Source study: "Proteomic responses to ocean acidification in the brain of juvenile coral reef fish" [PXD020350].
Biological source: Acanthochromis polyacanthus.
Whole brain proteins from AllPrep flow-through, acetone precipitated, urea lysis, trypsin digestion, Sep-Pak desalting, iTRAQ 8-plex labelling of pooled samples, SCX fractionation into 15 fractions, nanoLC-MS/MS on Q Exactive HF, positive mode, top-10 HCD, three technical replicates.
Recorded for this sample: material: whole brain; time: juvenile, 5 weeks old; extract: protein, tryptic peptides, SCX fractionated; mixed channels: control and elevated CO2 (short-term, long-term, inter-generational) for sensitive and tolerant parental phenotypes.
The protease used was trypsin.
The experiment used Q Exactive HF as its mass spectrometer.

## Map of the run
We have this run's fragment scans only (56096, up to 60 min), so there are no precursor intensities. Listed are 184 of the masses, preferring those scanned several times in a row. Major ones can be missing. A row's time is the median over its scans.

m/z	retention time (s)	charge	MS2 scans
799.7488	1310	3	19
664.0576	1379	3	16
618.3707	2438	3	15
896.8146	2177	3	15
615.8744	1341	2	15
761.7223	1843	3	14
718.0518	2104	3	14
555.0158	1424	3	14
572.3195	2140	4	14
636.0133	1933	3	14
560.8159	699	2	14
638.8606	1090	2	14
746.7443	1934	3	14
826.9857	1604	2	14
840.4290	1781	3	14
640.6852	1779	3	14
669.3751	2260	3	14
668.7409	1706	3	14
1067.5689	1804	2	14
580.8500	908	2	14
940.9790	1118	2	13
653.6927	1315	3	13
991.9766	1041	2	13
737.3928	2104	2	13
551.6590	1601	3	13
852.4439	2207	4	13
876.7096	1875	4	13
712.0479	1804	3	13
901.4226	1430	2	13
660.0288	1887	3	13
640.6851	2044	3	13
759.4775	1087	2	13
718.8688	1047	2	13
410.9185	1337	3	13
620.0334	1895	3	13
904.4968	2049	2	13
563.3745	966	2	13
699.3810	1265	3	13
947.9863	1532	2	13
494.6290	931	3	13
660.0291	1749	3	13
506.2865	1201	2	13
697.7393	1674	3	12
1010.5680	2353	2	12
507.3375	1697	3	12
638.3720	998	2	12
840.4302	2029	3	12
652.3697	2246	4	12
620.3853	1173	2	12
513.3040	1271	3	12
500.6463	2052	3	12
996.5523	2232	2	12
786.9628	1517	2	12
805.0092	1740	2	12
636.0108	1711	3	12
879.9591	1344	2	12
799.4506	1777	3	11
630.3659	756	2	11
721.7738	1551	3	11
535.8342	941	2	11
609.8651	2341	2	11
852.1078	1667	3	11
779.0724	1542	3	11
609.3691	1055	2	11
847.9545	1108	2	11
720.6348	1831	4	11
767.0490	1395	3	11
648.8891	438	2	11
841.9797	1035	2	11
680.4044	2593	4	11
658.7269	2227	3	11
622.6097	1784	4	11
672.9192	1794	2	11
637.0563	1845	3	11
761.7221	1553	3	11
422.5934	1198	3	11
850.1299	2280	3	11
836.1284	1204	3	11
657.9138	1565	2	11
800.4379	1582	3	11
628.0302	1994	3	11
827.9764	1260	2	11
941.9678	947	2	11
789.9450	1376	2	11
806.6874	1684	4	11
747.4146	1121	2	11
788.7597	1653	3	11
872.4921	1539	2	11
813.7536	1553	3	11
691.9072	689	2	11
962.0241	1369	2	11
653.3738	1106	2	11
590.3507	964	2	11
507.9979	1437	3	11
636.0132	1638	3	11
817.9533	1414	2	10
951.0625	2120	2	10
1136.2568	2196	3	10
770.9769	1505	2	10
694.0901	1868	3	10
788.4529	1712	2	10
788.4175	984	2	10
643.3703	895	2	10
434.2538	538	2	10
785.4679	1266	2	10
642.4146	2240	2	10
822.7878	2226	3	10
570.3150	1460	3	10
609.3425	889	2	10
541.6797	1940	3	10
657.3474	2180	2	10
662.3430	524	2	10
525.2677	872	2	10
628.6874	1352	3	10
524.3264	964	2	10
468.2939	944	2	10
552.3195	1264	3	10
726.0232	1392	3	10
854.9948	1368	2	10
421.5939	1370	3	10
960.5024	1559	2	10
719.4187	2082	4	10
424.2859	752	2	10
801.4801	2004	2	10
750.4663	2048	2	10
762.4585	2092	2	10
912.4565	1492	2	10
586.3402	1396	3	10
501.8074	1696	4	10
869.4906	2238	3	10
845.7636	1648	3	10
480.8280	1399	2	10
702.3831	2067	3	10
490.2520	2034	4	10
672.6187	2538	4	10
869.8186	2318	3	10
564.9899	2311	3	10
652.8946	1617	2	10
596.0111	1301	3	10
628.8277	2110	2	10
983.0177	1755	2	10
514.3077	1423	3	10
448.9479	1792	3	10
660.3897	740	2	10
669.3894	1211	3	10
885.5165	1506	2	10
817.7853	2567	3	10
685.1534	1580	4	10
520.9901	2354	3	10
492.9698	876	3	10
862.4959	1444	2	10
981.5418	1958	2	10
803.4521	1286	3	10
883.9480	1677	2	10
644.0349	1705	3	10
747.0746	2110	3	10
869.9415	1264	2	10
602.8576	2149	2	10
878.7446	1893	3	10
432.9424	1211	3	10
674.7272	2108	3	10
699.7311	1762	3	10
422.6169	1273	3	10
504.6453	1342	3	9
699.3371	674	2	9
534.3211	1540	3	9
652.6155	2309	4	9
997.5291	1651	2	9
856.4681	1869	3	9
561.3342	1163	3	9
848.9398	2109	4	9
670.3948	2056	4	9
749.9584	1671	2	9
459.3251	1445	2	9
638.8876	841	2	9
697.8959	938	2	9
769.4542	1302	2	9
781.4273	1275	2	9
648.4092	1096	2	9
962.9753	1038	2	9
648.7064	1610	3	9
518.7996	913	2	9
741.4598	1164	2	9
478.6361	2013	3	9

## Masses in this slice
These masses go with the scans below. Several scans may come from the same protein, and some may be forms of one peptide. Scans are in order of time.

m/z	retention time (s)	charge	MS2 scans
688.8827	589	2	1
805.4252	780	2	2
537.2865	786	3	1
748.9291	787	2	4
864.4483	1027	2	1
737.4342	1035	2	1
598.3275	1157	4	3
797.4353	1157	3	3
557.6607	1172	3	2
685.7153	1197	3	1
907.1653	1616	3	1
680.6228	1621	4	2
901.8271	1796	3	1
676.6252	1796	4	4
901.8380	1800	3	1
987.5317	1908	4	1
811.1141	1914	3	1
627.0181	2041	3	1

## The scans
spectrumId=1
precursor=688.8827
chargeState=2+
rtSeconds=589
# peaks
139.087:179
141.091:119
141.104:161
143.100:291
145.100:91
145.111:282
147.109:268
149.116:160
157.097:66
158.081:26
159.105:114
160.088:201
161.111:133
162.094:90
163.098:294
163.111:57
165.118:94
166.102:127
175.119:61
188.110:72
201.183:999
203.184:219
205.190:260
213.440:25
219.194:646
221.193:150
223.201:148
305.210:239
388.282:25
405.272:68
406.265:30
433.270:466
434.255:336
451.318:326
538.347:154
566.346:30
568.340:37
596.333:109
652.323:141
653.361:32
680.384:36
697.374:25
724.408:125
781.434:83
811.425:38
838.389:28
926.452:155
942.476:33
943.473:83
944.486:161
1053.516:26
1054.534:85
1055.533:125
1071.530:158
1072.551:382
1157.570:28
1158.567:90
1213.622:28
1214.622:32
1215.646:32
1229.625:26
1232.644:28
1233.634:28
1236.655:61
Peptide call: (itraq8)-QYGSEGK(itraq8)
Match confidence: fairly confident
Fragment matches: [(305.210, "cleaved tag"), (405.272, "a1"), (433.270, "b1"), (451.318, "y1"), (568.340, "a2"), (596.333, "b2"), (653.361, "b3"), (724.408, "y4"), (781.434, "y5"), (926.452, "b6"), (944.486, "y6")]

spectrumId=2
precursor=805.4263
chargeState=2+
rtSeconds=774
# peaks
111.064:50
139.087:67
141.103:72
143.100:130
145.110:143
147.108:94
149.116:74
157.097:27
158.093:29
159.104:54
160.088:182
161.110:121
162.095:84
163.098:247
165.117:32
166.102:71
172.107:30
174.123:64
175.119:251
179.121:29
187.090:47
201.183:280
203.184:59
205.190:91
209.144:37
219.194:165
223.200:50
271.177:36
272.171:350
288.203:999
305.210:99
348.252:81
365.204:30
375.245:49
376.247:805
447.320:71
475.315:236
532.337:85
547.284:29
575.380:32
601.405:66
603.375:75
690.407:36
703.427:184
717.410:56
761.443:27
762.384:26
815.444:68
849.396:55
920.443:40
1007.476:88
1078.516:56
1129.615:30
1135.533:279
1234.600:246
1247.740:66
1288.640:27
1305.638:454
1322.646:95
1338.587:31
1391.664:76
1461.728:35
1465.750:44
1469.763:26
Peptide call: (itraq8)-AVGASASSQGSDLR
Match confidence: confident
Fragment matches: [(157.097, "VG internal"), (158.093, "y1-NH3"), (175.119, "y1"), (271.177, "y2-NH3"), (288.203, "y2"), (305.210, "cleaved tag"), (348.252, "a1"), (376.247, "b1"), (447.320, "a2"), (475.315, "b2"), (532.337, "b3"), (547.284, "y5"), (575.380, "a4"), (603.375, "b4"), (690.407, "b5"), (761.443, "b6"), (762.384, "y7"), (849.396, "y8"), (920.443, "y9"), (1007.476, "y10"), (1078.516, "y11"), (1135.533, "y12"), (1234.600, "y13"), (1305.638, "b12-NH3"), (1322.646, "b12")]

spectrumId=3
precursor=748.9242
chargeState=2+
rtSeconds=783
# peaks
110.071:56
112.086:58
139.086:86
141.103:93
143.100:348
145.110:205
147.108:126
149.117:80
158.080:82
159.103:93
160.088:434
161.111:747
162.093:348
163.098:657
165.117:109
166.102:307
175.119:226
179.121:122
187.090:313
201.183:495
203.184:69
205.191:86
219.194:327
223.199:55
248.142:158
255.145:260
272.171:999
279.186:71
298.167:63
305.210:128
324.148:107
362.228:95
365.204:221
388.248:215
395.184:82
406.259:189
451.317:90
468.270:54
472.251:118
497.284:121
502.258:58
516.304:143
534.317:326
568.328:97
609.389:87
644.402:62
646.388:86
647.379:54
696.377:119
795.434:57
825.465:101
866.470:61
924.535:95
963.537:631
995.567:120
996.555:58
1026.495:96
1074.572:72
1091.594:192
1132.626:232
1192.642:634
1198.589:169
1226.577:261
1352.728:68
Peptide call: (itraq8)-TQPAVQAPQPR
Match confidence: confident
Fragment matches: [(112.086, "R-NH3 immonium"), (175.119, "y1"), (255.145, "y2-NH3"), (272.171, "y2"), (305.210, "cleaved tag"), (406.259, "b1"), (497.284, "y4"), (516.304, "b2-H2O"), (534.317, "b2"), (696.377, "y6"), (963.537, "y9"), (1074.572, "y10-NH3"), (1091.594, "y10")]

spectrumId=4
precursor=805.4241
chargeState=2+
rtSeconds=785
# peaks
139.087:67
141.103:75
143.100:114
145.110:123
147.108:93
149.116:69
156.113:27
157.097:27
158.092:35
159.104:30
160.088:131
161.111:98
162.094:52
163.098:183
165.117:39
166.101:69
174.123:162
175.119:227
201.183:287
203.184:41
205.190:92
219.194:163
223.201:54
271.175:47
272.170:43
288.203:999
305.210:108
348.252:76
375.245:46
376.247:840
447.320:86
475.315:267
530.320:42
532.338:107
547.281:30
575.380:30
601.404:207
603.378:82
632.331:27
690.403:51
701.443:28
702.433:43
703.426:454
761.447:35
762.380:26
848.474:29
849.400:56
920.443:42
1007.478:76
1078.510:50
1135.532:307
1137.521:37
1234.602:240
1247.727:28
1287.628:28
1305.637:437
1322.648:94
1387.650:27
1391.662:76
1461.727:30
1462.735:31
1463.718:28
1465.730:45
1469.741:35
The same precursor as scan 2 and at about the same time. Shared peaks include scan 2's y5, y7, y8, y9, y10, y11, y12 and y13.
Peptide call: (itraq8)-AVGASASSQGSDLR
Match confidence: confident
Fragment matches: [(157.097, "VG internal"), (158.092, "y1-NH3"), (175.119, "y1"), (271.175, "y2-NH3"), (288.203, "y2"), (305.210, "cleaved tag"), (348.252, "a1"), (376.247, "b1"), (447.320, "a2"), (475.315, "b2"), (532.338, "b3"), (547.281, "y5"), (575.380, "a4"), (603.378, "b4"), (690.403, "b5"), (761.447, "b6"), (762.380, "y7"), (848.474, "b7"), (849.400, "y8"), (920.443, "y9"), (1007.478, "y10"), (1078.510, "y11"), (1135.532, "y12"), (1234.602, "y13"), (1305.637, "b12-NH3"), (1322.648, "b12")]

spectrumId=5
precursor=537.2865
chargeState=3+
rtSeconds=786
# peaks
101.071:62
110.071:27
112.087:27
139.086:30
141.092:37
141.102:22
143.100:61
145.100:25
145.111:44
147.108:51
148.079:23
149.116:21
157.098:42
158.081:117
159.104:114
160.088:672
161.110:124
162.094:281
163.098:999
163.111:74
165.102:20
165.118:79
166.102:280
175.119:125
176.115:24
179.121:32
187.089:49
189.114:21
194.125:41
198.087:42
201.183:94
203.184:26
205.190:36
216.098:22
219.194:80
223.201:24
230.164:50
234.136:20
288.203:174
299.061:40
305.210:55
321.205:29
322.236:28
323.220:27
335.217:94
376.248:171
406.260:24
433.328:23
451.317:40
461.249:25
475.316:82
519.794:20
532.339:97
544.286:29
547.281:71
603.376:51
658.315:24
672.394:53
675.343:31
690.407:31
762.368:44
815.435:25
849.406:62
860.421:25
The same neutral mass as scan 2, at another charge and at about the same time. Shared peaks include that scan's b3, b4, b5, y1, y2, y5, y7 and y8.
Peptide call: (itraq8)-AVGASASSQGSDLR
Match confidence: confident
Fragment matches: [(101.071, "Q immonium"), (112.087, "R-NH3 immonium"), (175.119, "y1"), (288.203, "y2"), (305.210, "cleaved tag"), (376.248, "b1"), (475.316, "b2"), (532.339, "b3"), (547.281, "y5"), (603.376, "b4"), (658.315, "y6-NH3"), (672.394, "b5-H2O"), (675.343, "y6"), (690.407, "b5"), (762.368, "y7"), (849.406, "y8")]

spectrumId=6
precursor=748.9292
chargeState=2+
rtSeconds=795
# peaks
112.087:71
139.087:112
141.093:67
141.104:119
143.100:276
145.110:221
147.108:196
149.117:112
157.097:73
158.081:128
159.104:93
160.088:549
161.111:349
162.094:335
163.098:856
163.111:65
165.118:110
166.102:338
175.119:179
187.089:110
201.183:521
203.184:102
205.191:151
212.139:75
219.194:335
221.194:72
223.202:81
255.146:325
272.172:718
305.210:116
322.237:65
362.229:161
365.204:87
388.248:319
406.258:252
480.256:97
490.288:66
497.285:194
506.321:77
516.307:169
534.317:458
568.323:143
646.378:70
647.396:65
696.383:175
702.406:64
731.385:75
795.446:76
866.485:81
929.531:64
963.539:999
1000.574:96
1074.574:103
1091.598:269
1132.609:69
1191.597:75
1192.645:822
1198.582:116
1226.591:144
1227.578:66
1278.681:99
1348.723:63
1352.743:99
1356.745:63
Same precursor as scan 3 and at about the same time. Recurring here: that scan's b1, b2, y1, y2, y4, y6, y9 and y10.
Peptide call: (itraq8)-TQPAVQAPQPR
Match confidence: confident
Fragment matches: [(112.087, "R-NH3 immonium"), (175.119, "y1"), (255.146, "y2-NH3"), (272.172, "y2"), (406.258, "b1"), (480.256, "y4-NH3"), (497.285, "y4"), (506.321, "a2"), (516.307, "b2-H2O"), (534.317, "b2"), (568.323, "y5"), (696.383, "y6"), (702.406, "b4"), (795.446, "y7"), (866.485, "y8"), (929.531, "b6"), (963.539, "y9"), (1000.574, "b7"), (1074.574, "y10-NH3"), (1091.598, "y10")]

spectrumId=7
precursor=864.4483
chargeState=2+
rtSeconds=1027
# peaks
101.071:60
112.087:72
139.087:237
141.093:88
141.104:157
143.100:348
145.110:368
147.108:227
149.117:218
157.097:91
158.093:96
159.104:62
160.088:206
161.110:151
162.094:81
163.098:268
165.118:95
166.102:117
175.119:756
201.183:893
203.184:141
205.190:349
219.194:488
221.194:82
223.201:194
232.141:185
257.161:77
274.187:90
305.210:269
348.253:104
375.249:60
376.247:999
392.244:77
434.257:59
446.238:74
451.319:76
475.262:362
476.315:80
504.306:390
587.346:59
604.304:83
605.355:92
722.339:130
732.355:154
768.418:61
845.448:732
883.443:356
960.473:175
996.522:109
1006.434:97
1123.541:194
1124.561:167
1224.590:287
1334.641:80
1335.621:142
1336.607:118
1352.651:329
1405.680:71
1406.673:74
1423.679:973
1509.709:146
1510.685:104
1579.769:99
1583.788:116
Peptide call: (itraq8)-AQTYDLQESNVR
Match confidence: confident
Fragment matches: [(101.071, "Q immonium"), (112.087, "R-NH3 immonium"), (158.093, "y1-NH3"), (175.119, "y1"), (257.161, "y2-NH3"), (274.187, "y2"), (305.210, "cleaved tag"), (348.253, "a1"), (376.247, "b1"), (475.262, "y4"), (476.315, "a2"), (504.306, "b2"), (587.346, "b3-H2O"), (604.304, "y5"), (605.355, "b3"), (732.355, "y6"), (768.418, "b4"), (845.448, "y7"), (883.443, "b5"), (960.473, "y8"), (996.522, "b6"), (1123.541, "y9"), (1224.590, "y10"), (1334.641, "y11-H2O"), (1335.621, "y11-NH3"), (1352.651, "y11")]

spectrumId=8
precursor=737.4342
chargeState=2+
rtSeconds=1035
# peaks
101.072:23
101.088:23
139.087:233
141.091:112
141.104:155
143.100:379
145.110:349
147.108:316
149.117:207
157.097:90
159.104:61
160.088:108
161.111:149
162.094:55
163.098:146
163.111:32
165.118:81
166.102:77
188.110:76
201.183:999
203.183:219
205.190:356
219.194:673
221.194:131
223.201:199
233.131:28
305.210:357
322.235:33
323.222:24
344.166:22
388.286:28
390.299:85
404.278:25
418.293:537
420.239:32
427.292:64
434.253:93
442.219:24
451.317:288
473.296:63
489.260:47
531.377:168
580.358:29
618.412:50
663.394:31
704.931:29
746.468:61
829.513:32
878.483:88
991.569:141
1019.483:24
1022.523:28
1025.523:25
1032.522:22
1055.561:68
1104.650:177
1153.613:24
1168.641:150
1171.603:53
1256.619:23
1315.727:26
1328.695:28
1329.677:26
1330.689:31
Peptide call: none found

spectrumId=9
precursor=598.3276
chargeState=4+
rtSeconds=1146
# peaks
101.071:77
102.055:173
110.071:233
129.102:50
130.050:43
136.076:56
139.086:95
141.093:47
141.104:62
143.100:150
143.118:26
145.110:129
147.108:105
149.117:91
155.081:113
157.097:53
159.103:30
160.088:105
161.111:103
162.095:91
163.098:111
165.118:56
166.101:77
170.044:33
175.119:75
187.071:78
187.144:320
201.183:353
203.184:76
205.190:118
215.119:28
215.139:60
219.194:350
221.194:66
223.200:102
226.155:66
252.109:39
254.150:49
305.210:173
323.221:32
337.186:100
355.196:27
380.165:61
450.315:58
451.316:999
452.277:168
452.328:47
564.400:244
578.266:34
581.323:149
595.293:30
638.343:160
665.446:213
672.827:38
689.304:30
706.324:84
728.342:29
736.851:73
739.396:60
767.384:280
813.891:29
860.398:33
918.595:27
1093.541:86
Peptide call: (itraq8)-FEGEPTQHNQPGVTLK(itraq8)
Match confidence: confident
Fragment matches: [(101.071, "Q immonium"), (102.055, "E immonium"), (110.071, "H immonium"), (254.150, "PGV internal"), (305.210, "cleaved tag"), (355.196, "PGVT internal"), (380.165, "QHN internal"), (451.316, "y1"), (452.277, "b1"), (564.400, "y2"), (578.266, "PTQHN internal"), (581.323, "b2"), (638.343, "b3"), (665.446, "y3"), (672.827, "b9++"), (706.324, "PTQHNQ internal"), (728.342, "b10-NH3++"), (736.851, "b10++"), (767.384, "b4"), (813.891, "b12++"), (918.595, "y6"), (1093.541, "b7")]

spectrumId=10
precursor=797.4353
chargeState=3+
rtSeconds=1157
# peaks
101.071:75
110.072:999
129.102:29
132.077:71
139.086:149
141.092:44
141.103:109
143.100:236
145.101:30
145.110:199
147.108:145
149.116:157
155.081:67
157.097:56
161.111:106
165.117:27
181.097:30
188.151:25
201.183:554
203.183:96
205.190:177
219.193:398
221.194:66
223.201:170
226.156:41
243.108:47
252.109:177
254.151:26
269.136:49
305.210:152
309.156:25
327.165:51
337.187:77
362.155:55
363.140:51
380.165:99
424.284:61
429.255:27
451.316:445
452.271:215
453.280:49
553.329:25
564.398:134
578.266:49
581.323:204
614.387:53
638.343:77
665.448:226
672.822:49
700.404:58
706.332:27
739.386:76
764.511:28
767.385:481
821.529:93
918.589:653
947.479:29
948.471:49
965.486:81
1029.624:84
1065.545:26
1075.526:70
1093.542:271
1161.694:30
Same neutral mass as scan 9, at another charge and at about the same time. Recurring here: scan 9's b3, b4, b7, b9++, y1, y2, y3 and y6.
Peptide call: (itraq8)-FEGEPTQHNQPGVTLK(itraq8)
Match confidence: confident
Fragment matches: [(101.071, "Q immonium"), (110.072, "H immonium"), (129.102, "GV-CO internal"), (155.081, "PG internal"), (157.097, "GV internal"), (243.108, "NQ internal"), (252.109, "HN internal"), (254.151, "PGV internal"), (305.210, "cleaved tag"), (309.156, "PTQ-H2O internal"), (327.165, "PTQ internal"), (380.165, "QHN internal"), (424.284, "a1"), (451.316, "y1"), (553.329, "a2"), (564.398, "y2"), (578.266, "PTQHN internal"), (581.323, "b2"), (638.343, "b3"), (665.448, "y3"), (672.822, "b9++"), (739.386, "a4"), (764.511, "y4"), (767.385, "b4"), (821.529, "y5"), (918.589, "y6"), (947.479, "b6-H2O"), (965.486, "b6"), (1029.624, "y7-NH3"), (1065.545, "a7"), (1075.526, "b7-H2O"), (1093.542, "b7")]

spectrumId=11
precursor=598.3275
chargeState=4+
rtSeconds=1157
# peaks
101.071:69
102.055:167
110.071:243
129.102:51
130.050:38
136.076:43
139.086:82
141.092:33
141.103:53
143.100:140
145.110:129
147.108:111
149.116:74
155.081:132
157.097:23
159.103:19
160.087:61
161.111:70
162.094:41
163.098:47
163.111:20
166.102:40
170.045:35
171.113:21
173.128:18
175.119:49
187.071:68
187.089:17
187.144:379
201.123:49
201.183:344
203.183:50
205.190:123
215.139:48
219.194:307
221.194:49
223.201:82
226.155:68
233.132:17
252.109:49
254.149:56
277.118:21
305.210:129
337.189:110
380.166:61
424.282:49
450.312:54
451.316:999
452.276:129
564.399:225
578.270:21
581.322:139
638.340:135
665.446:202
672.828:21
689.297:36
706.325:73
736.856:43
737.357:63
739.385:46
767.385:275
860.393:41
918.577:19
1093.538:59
Same precursor as scan 9 and at about the same time. Shared peaks include that scan's b4, b7, b9++, b10++, y1, y2, y3 and y6.
Peptide call: (itraq8)-FEGEPTQHNQPGVTLK(itraq8)
Match confidence: confident
Fragment matches: [(101.071, "Q immonium"), (102.055, "E immonium"), (110.071, "H immonium"), (254.149, "PGV internal"), (305.210, "cleaved tag"), (380.166, "QHN internal"), (424.282, "a1"), (451.316, "y1"), (452.276, "b1"), (564.399, "y2"), (581.322, "b2"), (638.340, "b3"), (665.446, "y3"), (672.828, "b9++"), (706.325, "PTQHNQ internal"), (736.856, "b10++"), (737.357, "b10++ isotope"), (739.385, "a4"), (767.385, "b4"), (918.577, "y6"), (1093.538, "b7")]

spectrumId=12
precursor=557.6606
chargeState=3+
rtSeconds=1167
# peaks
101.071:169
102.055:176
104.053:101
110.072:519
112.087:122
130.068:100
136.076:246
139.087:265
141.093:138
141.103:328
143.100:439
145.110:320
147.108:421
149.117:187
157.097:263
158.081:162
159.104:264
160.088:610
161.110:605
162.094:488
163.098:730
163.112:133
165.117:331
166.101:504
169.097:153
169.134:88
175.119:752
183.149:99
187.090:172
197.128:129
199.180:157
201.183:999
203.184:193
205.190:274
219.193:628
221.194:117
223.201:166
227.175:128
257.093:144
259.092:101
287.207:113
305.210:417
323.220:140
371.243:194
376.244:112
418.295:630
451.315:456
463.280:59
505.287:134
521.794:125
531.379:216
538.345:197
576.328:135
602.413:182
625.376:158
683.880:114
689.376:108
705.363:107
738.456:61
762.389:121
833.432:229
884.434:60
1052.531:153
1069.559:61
Peptide call: (itraq8)-IIAPANMERPVR
Match confidence: fairly confident
Fragment matches: [(102.055, "E immonium"), (104.053, "M immonium"), (112.087, "R-NH3 immonium"), (175.119, "y1"), (305.210, "cleaved tag"), (371.243, "y3"), (418.295, "b1"), (531.379, "b2"), (602.413, "b3"), (884.434, "y7-NH3"), (1052.531, "y9-NH3"), (1069.559, "y9")]

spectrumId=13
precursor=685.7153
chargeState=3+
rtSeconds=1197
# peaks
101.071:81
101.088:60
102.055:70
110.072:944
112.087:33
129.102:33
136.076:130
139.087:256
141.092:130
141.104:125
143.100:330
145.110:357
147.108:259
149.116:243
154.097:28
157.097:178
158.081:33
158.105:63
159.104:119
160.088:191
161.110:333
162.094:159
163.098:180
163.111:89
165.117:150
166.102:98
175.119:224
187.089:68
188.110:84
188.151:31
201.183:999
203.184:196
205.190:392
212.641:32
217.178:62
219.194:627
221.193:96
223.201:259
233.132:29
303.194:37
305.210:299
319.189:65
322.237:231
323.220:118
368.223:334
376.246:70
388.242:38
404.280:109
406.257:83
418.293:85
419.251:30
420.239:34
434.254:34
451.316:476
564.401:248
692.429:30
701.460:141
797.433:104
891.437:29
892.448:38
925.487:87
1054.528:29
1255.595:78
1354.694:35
Peptide call: (itraq8)-TYDLQESNVHLK(itraq8)
Match confidence: confident
Fragment matches: [(101.071, "Q immonium"), (102.055, "E immonium"), (110.072, "H immonium"), (136.076, "Y immonium"), (305.210, "cleaved tag"), (406.257, "b1"), (451.316, "y1"), (564.401, "y2"), (701.460, "y3"), (797.433, "b4"), (925.487, "b5"), (1054.528, "b6"), (1255.595, "b8"), (1354.694, "b9")]

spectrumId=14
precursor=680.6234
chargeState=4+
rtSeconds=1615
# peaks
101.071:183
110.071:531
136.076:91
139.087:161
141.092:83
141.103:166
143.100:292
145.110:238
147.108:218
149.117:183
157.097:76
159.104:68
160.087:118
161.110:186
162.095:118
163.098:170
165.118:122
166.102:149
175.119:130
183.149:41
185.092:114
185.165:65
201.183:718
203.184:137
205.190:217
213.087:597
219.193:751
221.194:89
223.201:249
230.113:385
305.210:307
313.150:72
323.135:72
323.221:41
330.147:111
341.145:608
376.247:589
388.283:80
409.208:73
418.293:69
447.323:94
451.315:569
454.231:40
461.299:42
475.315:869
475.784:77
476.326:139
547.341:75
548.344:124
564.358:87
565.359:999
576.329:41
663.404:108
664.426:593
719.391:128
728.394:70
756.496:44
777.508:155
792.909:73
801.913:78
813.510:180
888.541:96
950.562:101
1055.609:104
Peptide call: (itraq8)-AVPLAGHVGFDSM(ox)PDQLVNK(itraq8)
Match confidence: confident
Fragment matches: [(101.071, "Q immonium"), (110.071, "H immonium"), (305.210, "cleaved tag"), (341.145, "PDQ internal"), (376.247, "b1"), (447.323, "a2"), (451.315, "y1"), (475.315, "b2"), (475.784, "b7++"), (565.359, "y2"), (664.426, "y3"), (719.391, "b12-H2O++"), (728.394, "b12++"), (777.508, "y4"), (792.909, "b13-H2O++"), (801.913, "b13++"), (813.510, "b6"), (888.541, "y5-NH3"), (950.562, "b7")]

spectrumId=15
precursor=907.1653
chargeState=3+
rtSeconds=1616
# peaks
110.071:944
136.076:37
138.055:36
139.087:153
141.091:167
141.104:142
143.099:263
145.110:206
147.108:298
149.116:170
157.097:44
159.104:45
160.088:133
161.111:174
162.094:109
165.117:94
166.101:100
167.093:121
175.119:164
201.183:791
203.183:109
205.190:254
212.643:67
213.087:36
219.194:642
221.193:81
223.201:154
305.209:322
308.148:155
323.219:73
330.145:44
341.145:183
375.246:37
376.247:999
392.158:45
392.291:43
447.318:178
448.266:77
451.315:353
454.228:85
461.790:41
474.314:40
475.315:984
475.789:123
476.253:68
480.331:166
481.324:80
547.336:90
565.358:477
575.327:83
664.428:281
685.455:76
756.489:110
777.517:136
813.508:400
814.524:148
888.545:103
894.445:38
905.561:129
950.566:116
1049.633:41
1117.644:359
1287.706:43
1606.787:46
Same neutral mass as scan 14, at another charge and at about the same time. Recurring here: scan 14's b1, b2, b6, b7, b7++, y1, y2 and y3.
Peptide call: (itraq8)-AVPLAGHVGFDSM(ox)PDQLVNK(itraq8)
Match confidence: fairly confident
Fragment matches: [(110.071, "H immonium"), (157.097, "VG internal"), (213.087, "PD internal"), (305.209, "cleaved tag"), (341.145, "PDQ internal"), (376.247, "b1"), (447.318, "a2"), (451.315, "y1"), (454.228, "PDQL internal"), (475.315, "b2"), (475.789, "b7++"), (565.358, "y2"), (575.327, "PLAGHV internal"), (664.428, "y3"), (685.455, "b4"), (756.489, "b5"), (813.508, "b6"), (888.545, "y5-NH3"), (905.561, "y5"), (950.566, "b7"), (1049.633, "b8"), (1117.644, "y7"), (1287.706, "y9-CH4SO")]

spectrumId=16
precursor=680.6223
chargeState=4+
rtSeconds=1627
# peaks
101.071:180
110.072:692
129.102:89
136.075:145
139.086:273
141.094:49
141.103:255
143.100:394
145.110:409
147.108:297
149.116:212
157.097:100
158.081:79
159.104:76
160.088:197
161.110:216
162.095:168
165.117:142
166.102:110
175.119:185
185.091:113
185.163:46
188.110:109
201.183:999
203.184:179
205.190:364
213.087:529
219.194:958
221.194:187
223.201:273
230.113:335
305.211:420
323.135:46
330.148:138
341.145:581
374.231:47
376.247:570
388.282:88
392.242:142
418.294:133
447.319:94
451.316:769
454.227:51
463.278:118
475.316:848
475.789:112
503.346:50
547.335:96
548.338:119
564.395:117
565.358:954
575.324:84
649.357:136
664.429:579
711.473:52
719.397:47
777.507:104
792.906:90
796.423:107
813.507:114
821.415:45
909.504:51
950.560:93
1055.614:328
Same precursor as scan 14 and at about the same time. The peaks in common include that scan's b2, b6, b7, b7++, y1, y2, y3 and y4.
Peptide call: (itraq8)-AVPLAGHVGFDSM(ox)PDQLVNK(itraq8)
Match confidence: fairly confident
Fragment matches: [(101.071, "Q immonium"), (110.072, "H immonium"), (305.211, "cleaved tag"), (341.145, "PDQ internal"), (376.247, "b1"), (447.319, "a2"), (451.316, "y1"), (454.227, "PDQL internal"), (475.316, "b2"), (475.789, "b7++"), (548.338, "y2-NH3"), (565.358, "y2"), (575.324, "PLAGHV internal"), (664.429, "y3"), (719.397, "b12-H2O++"), (777.507, "y4"), (792.906, "b13-H2O++"), (813.507, "b6"), (950.560, "b7")]

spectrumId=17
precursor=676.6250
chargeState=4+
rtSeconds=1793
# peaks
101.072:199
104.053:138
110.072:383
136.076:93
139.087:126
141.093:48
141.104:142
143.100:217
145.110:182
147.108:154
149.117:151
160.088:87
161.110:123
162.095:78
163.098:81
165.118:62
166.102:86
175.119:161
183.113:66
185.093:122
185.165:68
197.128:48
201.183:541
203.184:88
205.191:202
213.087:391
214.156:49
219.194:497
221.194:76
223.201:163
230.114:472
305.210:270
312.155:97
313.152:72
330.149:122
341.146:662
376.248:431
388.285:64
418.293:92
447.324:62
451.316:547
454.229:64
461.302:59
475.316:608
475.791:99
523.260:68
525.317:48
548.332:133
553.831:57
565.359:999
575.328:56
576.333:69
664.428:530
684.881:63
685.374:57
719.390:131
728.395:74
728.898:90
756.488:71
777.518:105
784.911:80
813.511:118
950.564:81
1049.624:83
Against scan 16, this peptide measures about 15.99 Da lighter. Recurring here: scan 16's b2, b6, b7, b7++, y1, y2, y3 and y4.
Peptide call: (itraq8)-AVPLAGHVGFDSMPDQLVNK(itraq8)
Match confidence: confident
Fragment matches: [(101.072, "Q immonium"), (104.053, "M immonium"), (110.072, "H immonium"), (185.093, "PD-CO internal"), (197.128, "VP internal"), (213.087, "PD internal"), (305.210, "cleaved tag"), (341.146, "PDQ internal"), (376.248, "b1"), (447.324, "a2"), (451.316, "y1"), (454.229, "PDQL internal"), (475.316, "b2"), (475.791, "b7++"), (525.317, "b8++"), (548.332, "y2-NH3"), (553.831, "b9++"), (565.359, "y2"), (575.328, "PLAGHV internal"), (664.428, "y3"), (684.881, "b11++"), (719.390, "b12-H2O++"), (728.395, "b12++"), (728.898, "b12++ isotope"), (756.488, "b5"), (777.518, "y4"), (784.911, "b13-H2O++"), (813.511, "b6"), (950.564, "b7")]

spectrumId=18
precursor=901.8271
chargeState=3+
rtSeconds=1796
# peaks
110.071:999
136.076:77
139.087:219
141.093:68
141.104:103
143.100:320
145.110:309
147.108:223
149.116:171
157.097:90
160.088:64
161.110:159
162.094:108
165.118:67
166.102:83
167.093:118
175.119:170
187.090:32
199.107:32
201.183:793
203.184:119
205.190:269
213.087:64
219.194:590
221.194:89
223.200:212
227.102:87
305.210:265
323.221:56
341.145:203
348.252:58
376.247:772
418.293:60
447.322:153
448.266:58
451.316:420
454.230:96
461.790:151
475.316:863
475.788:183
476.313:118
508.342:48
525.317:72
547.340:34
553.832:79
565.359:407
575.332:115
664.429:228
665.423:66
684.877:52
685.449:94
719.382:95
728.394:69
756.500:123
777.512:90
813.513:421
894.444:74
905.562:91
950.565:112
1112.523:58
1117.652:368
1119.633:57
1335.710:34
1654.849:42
The same neutral mass as scan 17, at another charge and at about the same time. The peaks in common include scan 17's b8++, b9++, b11++, b12++, y1, y2, y3 and y4.
Peptide call: (itraq8)-AVPLAGHVGFDSMPDQLVNK(itraq8)
Match confidence: confident
Fragment matches: [(110.071, "H immonium"), (157.097, "VG internal"), (213.087, "PD internal"), (305.210, "cleaved tag"), (341.145, "PDQ internal"), (348.252, "a1"), (376.247, "b1"), (447.322, "a2"), (451.316, "y1"), (454.230, "PDQL internal"), (475.316, "b2"), (475.788, "b7++"), (525.317, "b8++"), (553.832, "b9++"), (565.359, "y2"), (664.429, "y3"), (684.877, "b11++"), (685.449, "b4"), (719.382, "b12-H2O++"), (728.394, "b12++"), (756.500, "b5"), (777.512, "y4"), (813.513, "b6"), (905.562, "y5"), (950.565, "b7"), (1117.652, "y7"), (1335.710, "y9"), (1654.849, "y12")]

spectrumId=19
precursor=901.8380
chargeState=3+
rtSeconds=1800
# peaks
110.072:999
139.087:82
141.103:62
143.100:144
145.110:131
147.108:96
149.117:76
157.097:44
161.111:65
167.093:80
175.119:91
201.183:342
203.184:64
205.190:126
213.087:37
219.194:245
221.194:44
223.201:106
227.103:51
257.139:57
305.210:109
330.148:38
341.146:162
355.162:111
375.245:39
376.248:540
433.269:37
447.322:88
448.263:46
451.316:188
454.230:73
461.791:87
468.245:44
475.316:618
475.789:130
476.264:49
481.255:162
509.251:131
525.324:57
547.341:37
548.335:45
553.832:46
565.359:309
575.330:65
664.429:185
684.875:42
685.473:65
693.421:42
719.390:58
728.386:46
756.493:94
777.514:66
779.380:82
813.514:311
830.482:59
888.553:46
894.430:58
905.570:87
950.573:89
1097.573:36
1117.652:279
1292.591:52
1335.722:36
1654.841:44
The same neutral mass as scan 17, in a different charge state and at about the same time. The peaks in common include that scan's b7++, b8++, b9++, b11++, y1, y2, y3 and y4.
Peptide call: (itraq8)-AVPLAGHVGFDSMPDQLVNK(itraq8)
Match confidence: fairly confident
Fragment matches: [(110.072, "H immonium"), (157.097, "VG internal"), (213.087, "PD internal"), (305.210, "cleaved tag"), (341.146, "PDQ internal"), (376.248, "b1"), (447.322, "a2"), (451.316, "y1"), (454.230, "PDQL internal"), (475.316, "b2"), (475.789, "b7++"), (476.264, "PLAGH internal"), (525.324, "b8++"), (548.335, "y2-NH3"), (553.832, "b9++"), (565.359, "y2"), (575.330, "PLAGHV internal"), (664.429, "y3"), (684.875, "b11++"), (719.390, "b12-H2O++"), (756.493, "b5"), (777.514, "y4"), (813.514, "b6"), (888.553, "y5-NH3"), (905.570, "y5"), (950.573, "b7"), (1117.652, "y7"), (1335.722, "y9"), (1654.841, "y12")]

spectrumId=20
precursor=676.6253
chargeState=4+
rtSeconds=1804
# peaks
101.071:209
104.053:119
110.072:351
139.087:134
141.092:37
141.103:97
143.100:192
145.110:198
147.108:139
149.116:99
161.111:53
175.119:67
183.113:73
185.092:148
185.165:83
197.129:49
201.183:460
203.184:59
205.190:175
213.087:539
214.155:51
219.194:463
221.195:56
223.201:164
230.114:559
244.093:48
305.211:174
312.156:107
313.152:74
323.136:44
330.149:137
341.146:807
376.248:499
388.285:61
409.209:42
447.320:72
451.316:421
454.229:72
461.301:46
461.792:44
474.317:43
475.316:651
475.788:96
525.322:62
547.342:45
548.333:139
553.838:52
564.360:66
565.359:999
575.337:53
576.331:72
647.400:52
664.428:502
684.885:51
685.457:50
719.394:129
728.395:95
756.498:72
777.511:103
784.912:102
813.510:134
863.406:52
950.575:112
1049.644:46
Same precursor as scan 17 and at about the same time. The peaks in common include scan 17's b8++, b9++, b11++, b12++, y1, y2, y3 and y4.
Peptide call: (itraq8)-AVPLAGHVGFDSMPDQLVNK(itraq8)
Match confidence: confident
Fragment matches: [(101.071, "Q immonium"), (104.053, "M immonium"), (110.072, "H immonium"), (185.092, "PD-CO internal"), (197.129, "VP internal"), (213.087, "PD internal"), (244.093, "DQ internal"), (305.211, "cleaved tag"), (341.146, "PDQ internal"), (376.248, "b1"), (447.320, "a2"), (451.316, "y1"), (454.229, "PDQL internal"), (475.316, "b2"), (475.788, "b7++"), (525.322, "b8++"), (548.333, "y2-NH3"), (553.838, "b9++"), (565.359, "y2"), (647.400, "y3-NH3"), (664.428, "y3"), (684.885, "b11++"), (685.457, "b4"), (719.394, "b12-H2O++"), (728.395, "b12++"), (756.498, "b5"), (777.511, "y4"), (784.912, "b13-H2O++"), (813.510, "b6"), (950.575, "b7"), (1049.644, "b8")]

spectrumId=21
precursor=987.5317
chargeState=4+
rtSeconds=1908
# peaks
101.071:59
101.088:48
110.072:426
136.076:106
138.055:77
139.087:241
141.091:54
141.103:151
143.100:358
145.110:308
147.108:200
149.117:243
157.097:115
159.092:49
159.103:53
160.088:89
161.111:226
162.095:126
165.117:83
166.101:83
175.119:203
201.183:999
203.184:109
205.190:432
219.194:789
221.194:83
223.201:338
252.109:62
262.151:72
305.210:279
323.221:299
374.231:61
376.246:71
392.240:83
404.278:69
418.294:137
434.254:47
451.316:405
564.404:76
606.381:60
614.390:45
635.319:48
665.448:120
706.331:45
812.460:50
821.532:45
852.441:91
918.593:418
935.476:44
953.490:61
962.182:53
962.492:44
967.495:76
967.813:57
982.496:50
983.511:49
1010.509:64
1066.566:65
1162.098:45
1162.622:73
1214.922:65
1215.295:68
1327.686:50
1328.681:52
Peptide call: (itraq8)-STLMDTLFNTK(itraq8)FEGEPTQHNQPGVTLK(itraq8) isolated at M+1
Match confidence: fairly confident
Lower-ranked matches: (itraq8)-STLMDTLFN(deam)TK(itraq8)FEGEPTQHNQPGVTLK(itraq8) [doubtful]
Deamidation and a 13C precursor both add about 1 Da.
Fragment matches, taking the likeliest candidate: [(101.071, "Q immonium"), (110.072, "H immonium"), (305.210, "cleaved tag"), (392.240, "b1"), (451.316, "y1"), (564.404, "y2"), (606.381, "b3"), (665.448, "y3"), (812.460, "y12++"), (821.532, "y5"), (852.441, "b5"), (918.593, "y6"), (935.476, "b6-H2O"), (953.490, "b6"), (967.495, "b20+++"), (1066.566, "b7"), (1162.098, "b15++"), (1327.686, "b9"), (1328.681, "b9 isotope")]

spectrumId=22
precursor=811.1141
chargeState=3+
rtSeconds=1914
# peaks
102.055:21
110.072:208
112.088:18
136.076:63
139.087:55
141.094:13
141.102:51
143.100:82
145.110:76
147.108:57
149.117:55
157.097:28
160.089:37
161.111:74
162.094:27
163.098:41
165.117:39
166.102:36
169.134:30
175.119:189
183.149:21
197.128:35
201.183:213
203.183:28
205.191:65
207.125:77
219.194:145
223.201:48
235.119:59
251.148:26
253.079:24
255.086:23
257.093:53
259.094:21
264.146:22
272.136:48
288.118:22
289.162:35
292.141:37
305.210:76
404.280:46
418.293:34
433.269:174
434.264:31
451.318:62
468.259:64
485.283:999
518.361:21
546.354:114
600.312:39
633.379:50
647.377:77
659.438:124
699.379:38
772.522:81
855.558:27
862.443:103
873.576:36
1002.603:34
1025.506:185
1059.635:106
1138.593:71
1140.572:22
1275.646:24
Peptide call: (itraq8)-QLLLTEGPHLYYVDPVNR
Match confidence: confident
Fragment matches: [(102.055, "E immonium"), (110.072, "H immonium"), (112.088, "R-NH3 immonium"), (136.076, "Y immonium"), (169.134, "PV-CO internal"), (175.119, "y1"), (197.128, "PV internal"), (207.125, "PH-CO internal"), (235.119, "PH internal"), (251.148, "HL internal"), (272.136, "y2-NH3"), (288.118, "TEG internal"), (289.162, "y2"), (292.141, "GPH internal"), (305.210, "cleaved tag"), (433.269, "b1"), (468.259, "y4-NH3"), (485.283, "y4"), (518.361, "a2"), (546.354, "b2"), (600.312, "y5"), (647.377, "b9++"), (659.438, "b3"), (699.379, "y6"), (772.522, "b4"), (855.558, "b5-H2O"), (862.443, "y7"), (873.576, "b5"), (1002.603, "b6"), (1025.506, "y8"), (1059.635, "b7"), (1138.593, "y9"), (1275.646, "y10")]

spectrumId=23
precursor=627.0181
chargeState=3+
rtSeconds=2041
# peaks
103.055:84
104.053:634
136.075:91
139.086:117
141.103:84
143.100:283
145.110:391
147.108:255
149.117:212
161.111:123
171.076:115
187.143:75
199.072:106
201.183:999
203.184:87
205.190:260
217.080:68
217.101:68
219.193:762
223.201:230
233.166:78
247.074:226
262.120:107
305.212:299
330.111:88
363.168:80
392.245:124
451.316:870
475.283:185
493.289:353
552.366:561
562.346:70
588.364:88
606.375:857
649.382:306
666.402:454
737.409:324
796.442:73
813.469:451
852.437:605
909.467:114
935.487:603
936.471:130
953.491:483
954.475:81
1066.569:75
Peptide call: (itraq8)-STLMDTLFNTK(itraq8)
Match confidence: confident
Fragment matches: [(104.053, "M immonium"), (199.072, "DT-H2O internal"), (217.080, "DT internal"), (247.074, "MD internal"), (305.212, "cleaved tag"), (392.245, "b1"), (451.316, "y1"), (475.283, "b2-H2O"), (493.289, "b2"), (552.366, "y2"), (588.364, "b3-H2O"), (606.375, "b3"), (649.382, "y3-NH3"), (666.402, "y3"), (737.409, "b4"), (796.442, "y4-NH3"), (813.469, "y4"), (852.437, "b5"), (935.487, "b6-H2O"), (953.491, "b6"), (1066.569, "b7")]

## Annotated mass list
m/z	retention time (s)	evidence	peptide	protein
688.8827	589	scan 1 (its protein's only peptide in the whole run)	(itraq8)-QYGSEGK(itraq8)	Si:dkey-192l18.9 (A0A3Q1FB55) (rests on one peptide)
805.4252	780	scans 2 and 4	(itraq8)-AVGASASSQGSDLR	3-phosphoinositide-dependent protein kinase 1 (A0A3Q1FNH2)
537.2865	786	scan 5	(itraq8)-AVGASASSQGSDLR	3-phosphoinositide-dependent protein kinase 1 (A0A3Q1FNH2)
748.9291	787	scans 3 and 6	(itraq8)-TQPAVQAPQPR	3-phosphoinositide-dependent protein kinase 1 (A0A3Q1FNH2)
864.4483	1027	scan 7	(itraq8)-AQTYDLQESNVR	a variant or close relative of Septin (A0A3Q1F244)
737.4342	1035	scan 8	unlabelled	-
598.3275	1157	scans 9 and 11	(itraq8)-FEGEPTQHNQPGVTLK(itraq8)	Septin (A0A3Q1F244)
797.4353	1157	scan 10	(itraq8)-FEGEPTQHNQPGVTLK(itraq8)	Septin (A0A3Q1F244)
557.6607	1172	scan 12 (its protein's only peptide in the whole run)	(itraq8)-IIAPANMERPVR	Abl-interactor 1a (A0A3Q1FT64) (rests on one peptide)
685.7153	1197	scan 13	(itraq8)-TYDLQESNVHLK(itraq8)	a variant or close relative of Septin (A0A3Q1F244)
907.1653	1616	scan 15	(itraq8)-AVPLAGHVGFDSM(ox)PDQLVNK(itraq8)	Septin (A0A3Q1F244)
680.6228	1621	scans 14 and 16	(itraq8)-AVPLAGHVGFDSM(ox)PDQLVNK(itraq8)	Septin (A0A3Q1F244)
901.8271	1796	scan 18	(itraq8)-AVPLAGHVGFDSMPDQLVNK(itraq8)	Septin (A0A3Q1F244)
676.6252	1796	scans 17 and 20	(itraq8)-AVPLAGHVGFDSMPDQLVNK(itraq8)	Septin (A0A3Q1F244)
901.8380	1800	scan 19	(itraq8)-AVPLAGHVGFDSMPDQLVNK(itraq8)	Septin (A0A3Q1F244)
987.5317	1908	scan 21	(itraq8)-STLMDTLFNTK(itraq8)FEGEPTQHNQPGVTLK(itraq8) isolated at M+1	Septin (A0A3Q1F244)
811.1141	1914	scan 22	(itraq8)-QLLLTEGPHLYYVDPVNR	3-phosphoinositide-dependent protein kinase 1 (A0A3Q1FNH2)
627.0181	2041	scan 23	(itraq8)-STLMDTLFNTK(itraq8)	Septin (A0A3Q1F244)

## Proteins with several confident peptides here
- Scans 2, 3, 4, 5, 6 and 22: 3 peptides of 3-phosphoinositide-dependent protein kinase 1 (A0A3Q1FNH2). These scans cover residues 61-85 and 485-502 of its 565 residues.
- Scans 7, 9, 10, 11, 13, 14, 15, 16, 17, 18, 19, 20, 21 and 23: 6 peptides of Septin (A0A3Q1F244) or of its close relatives.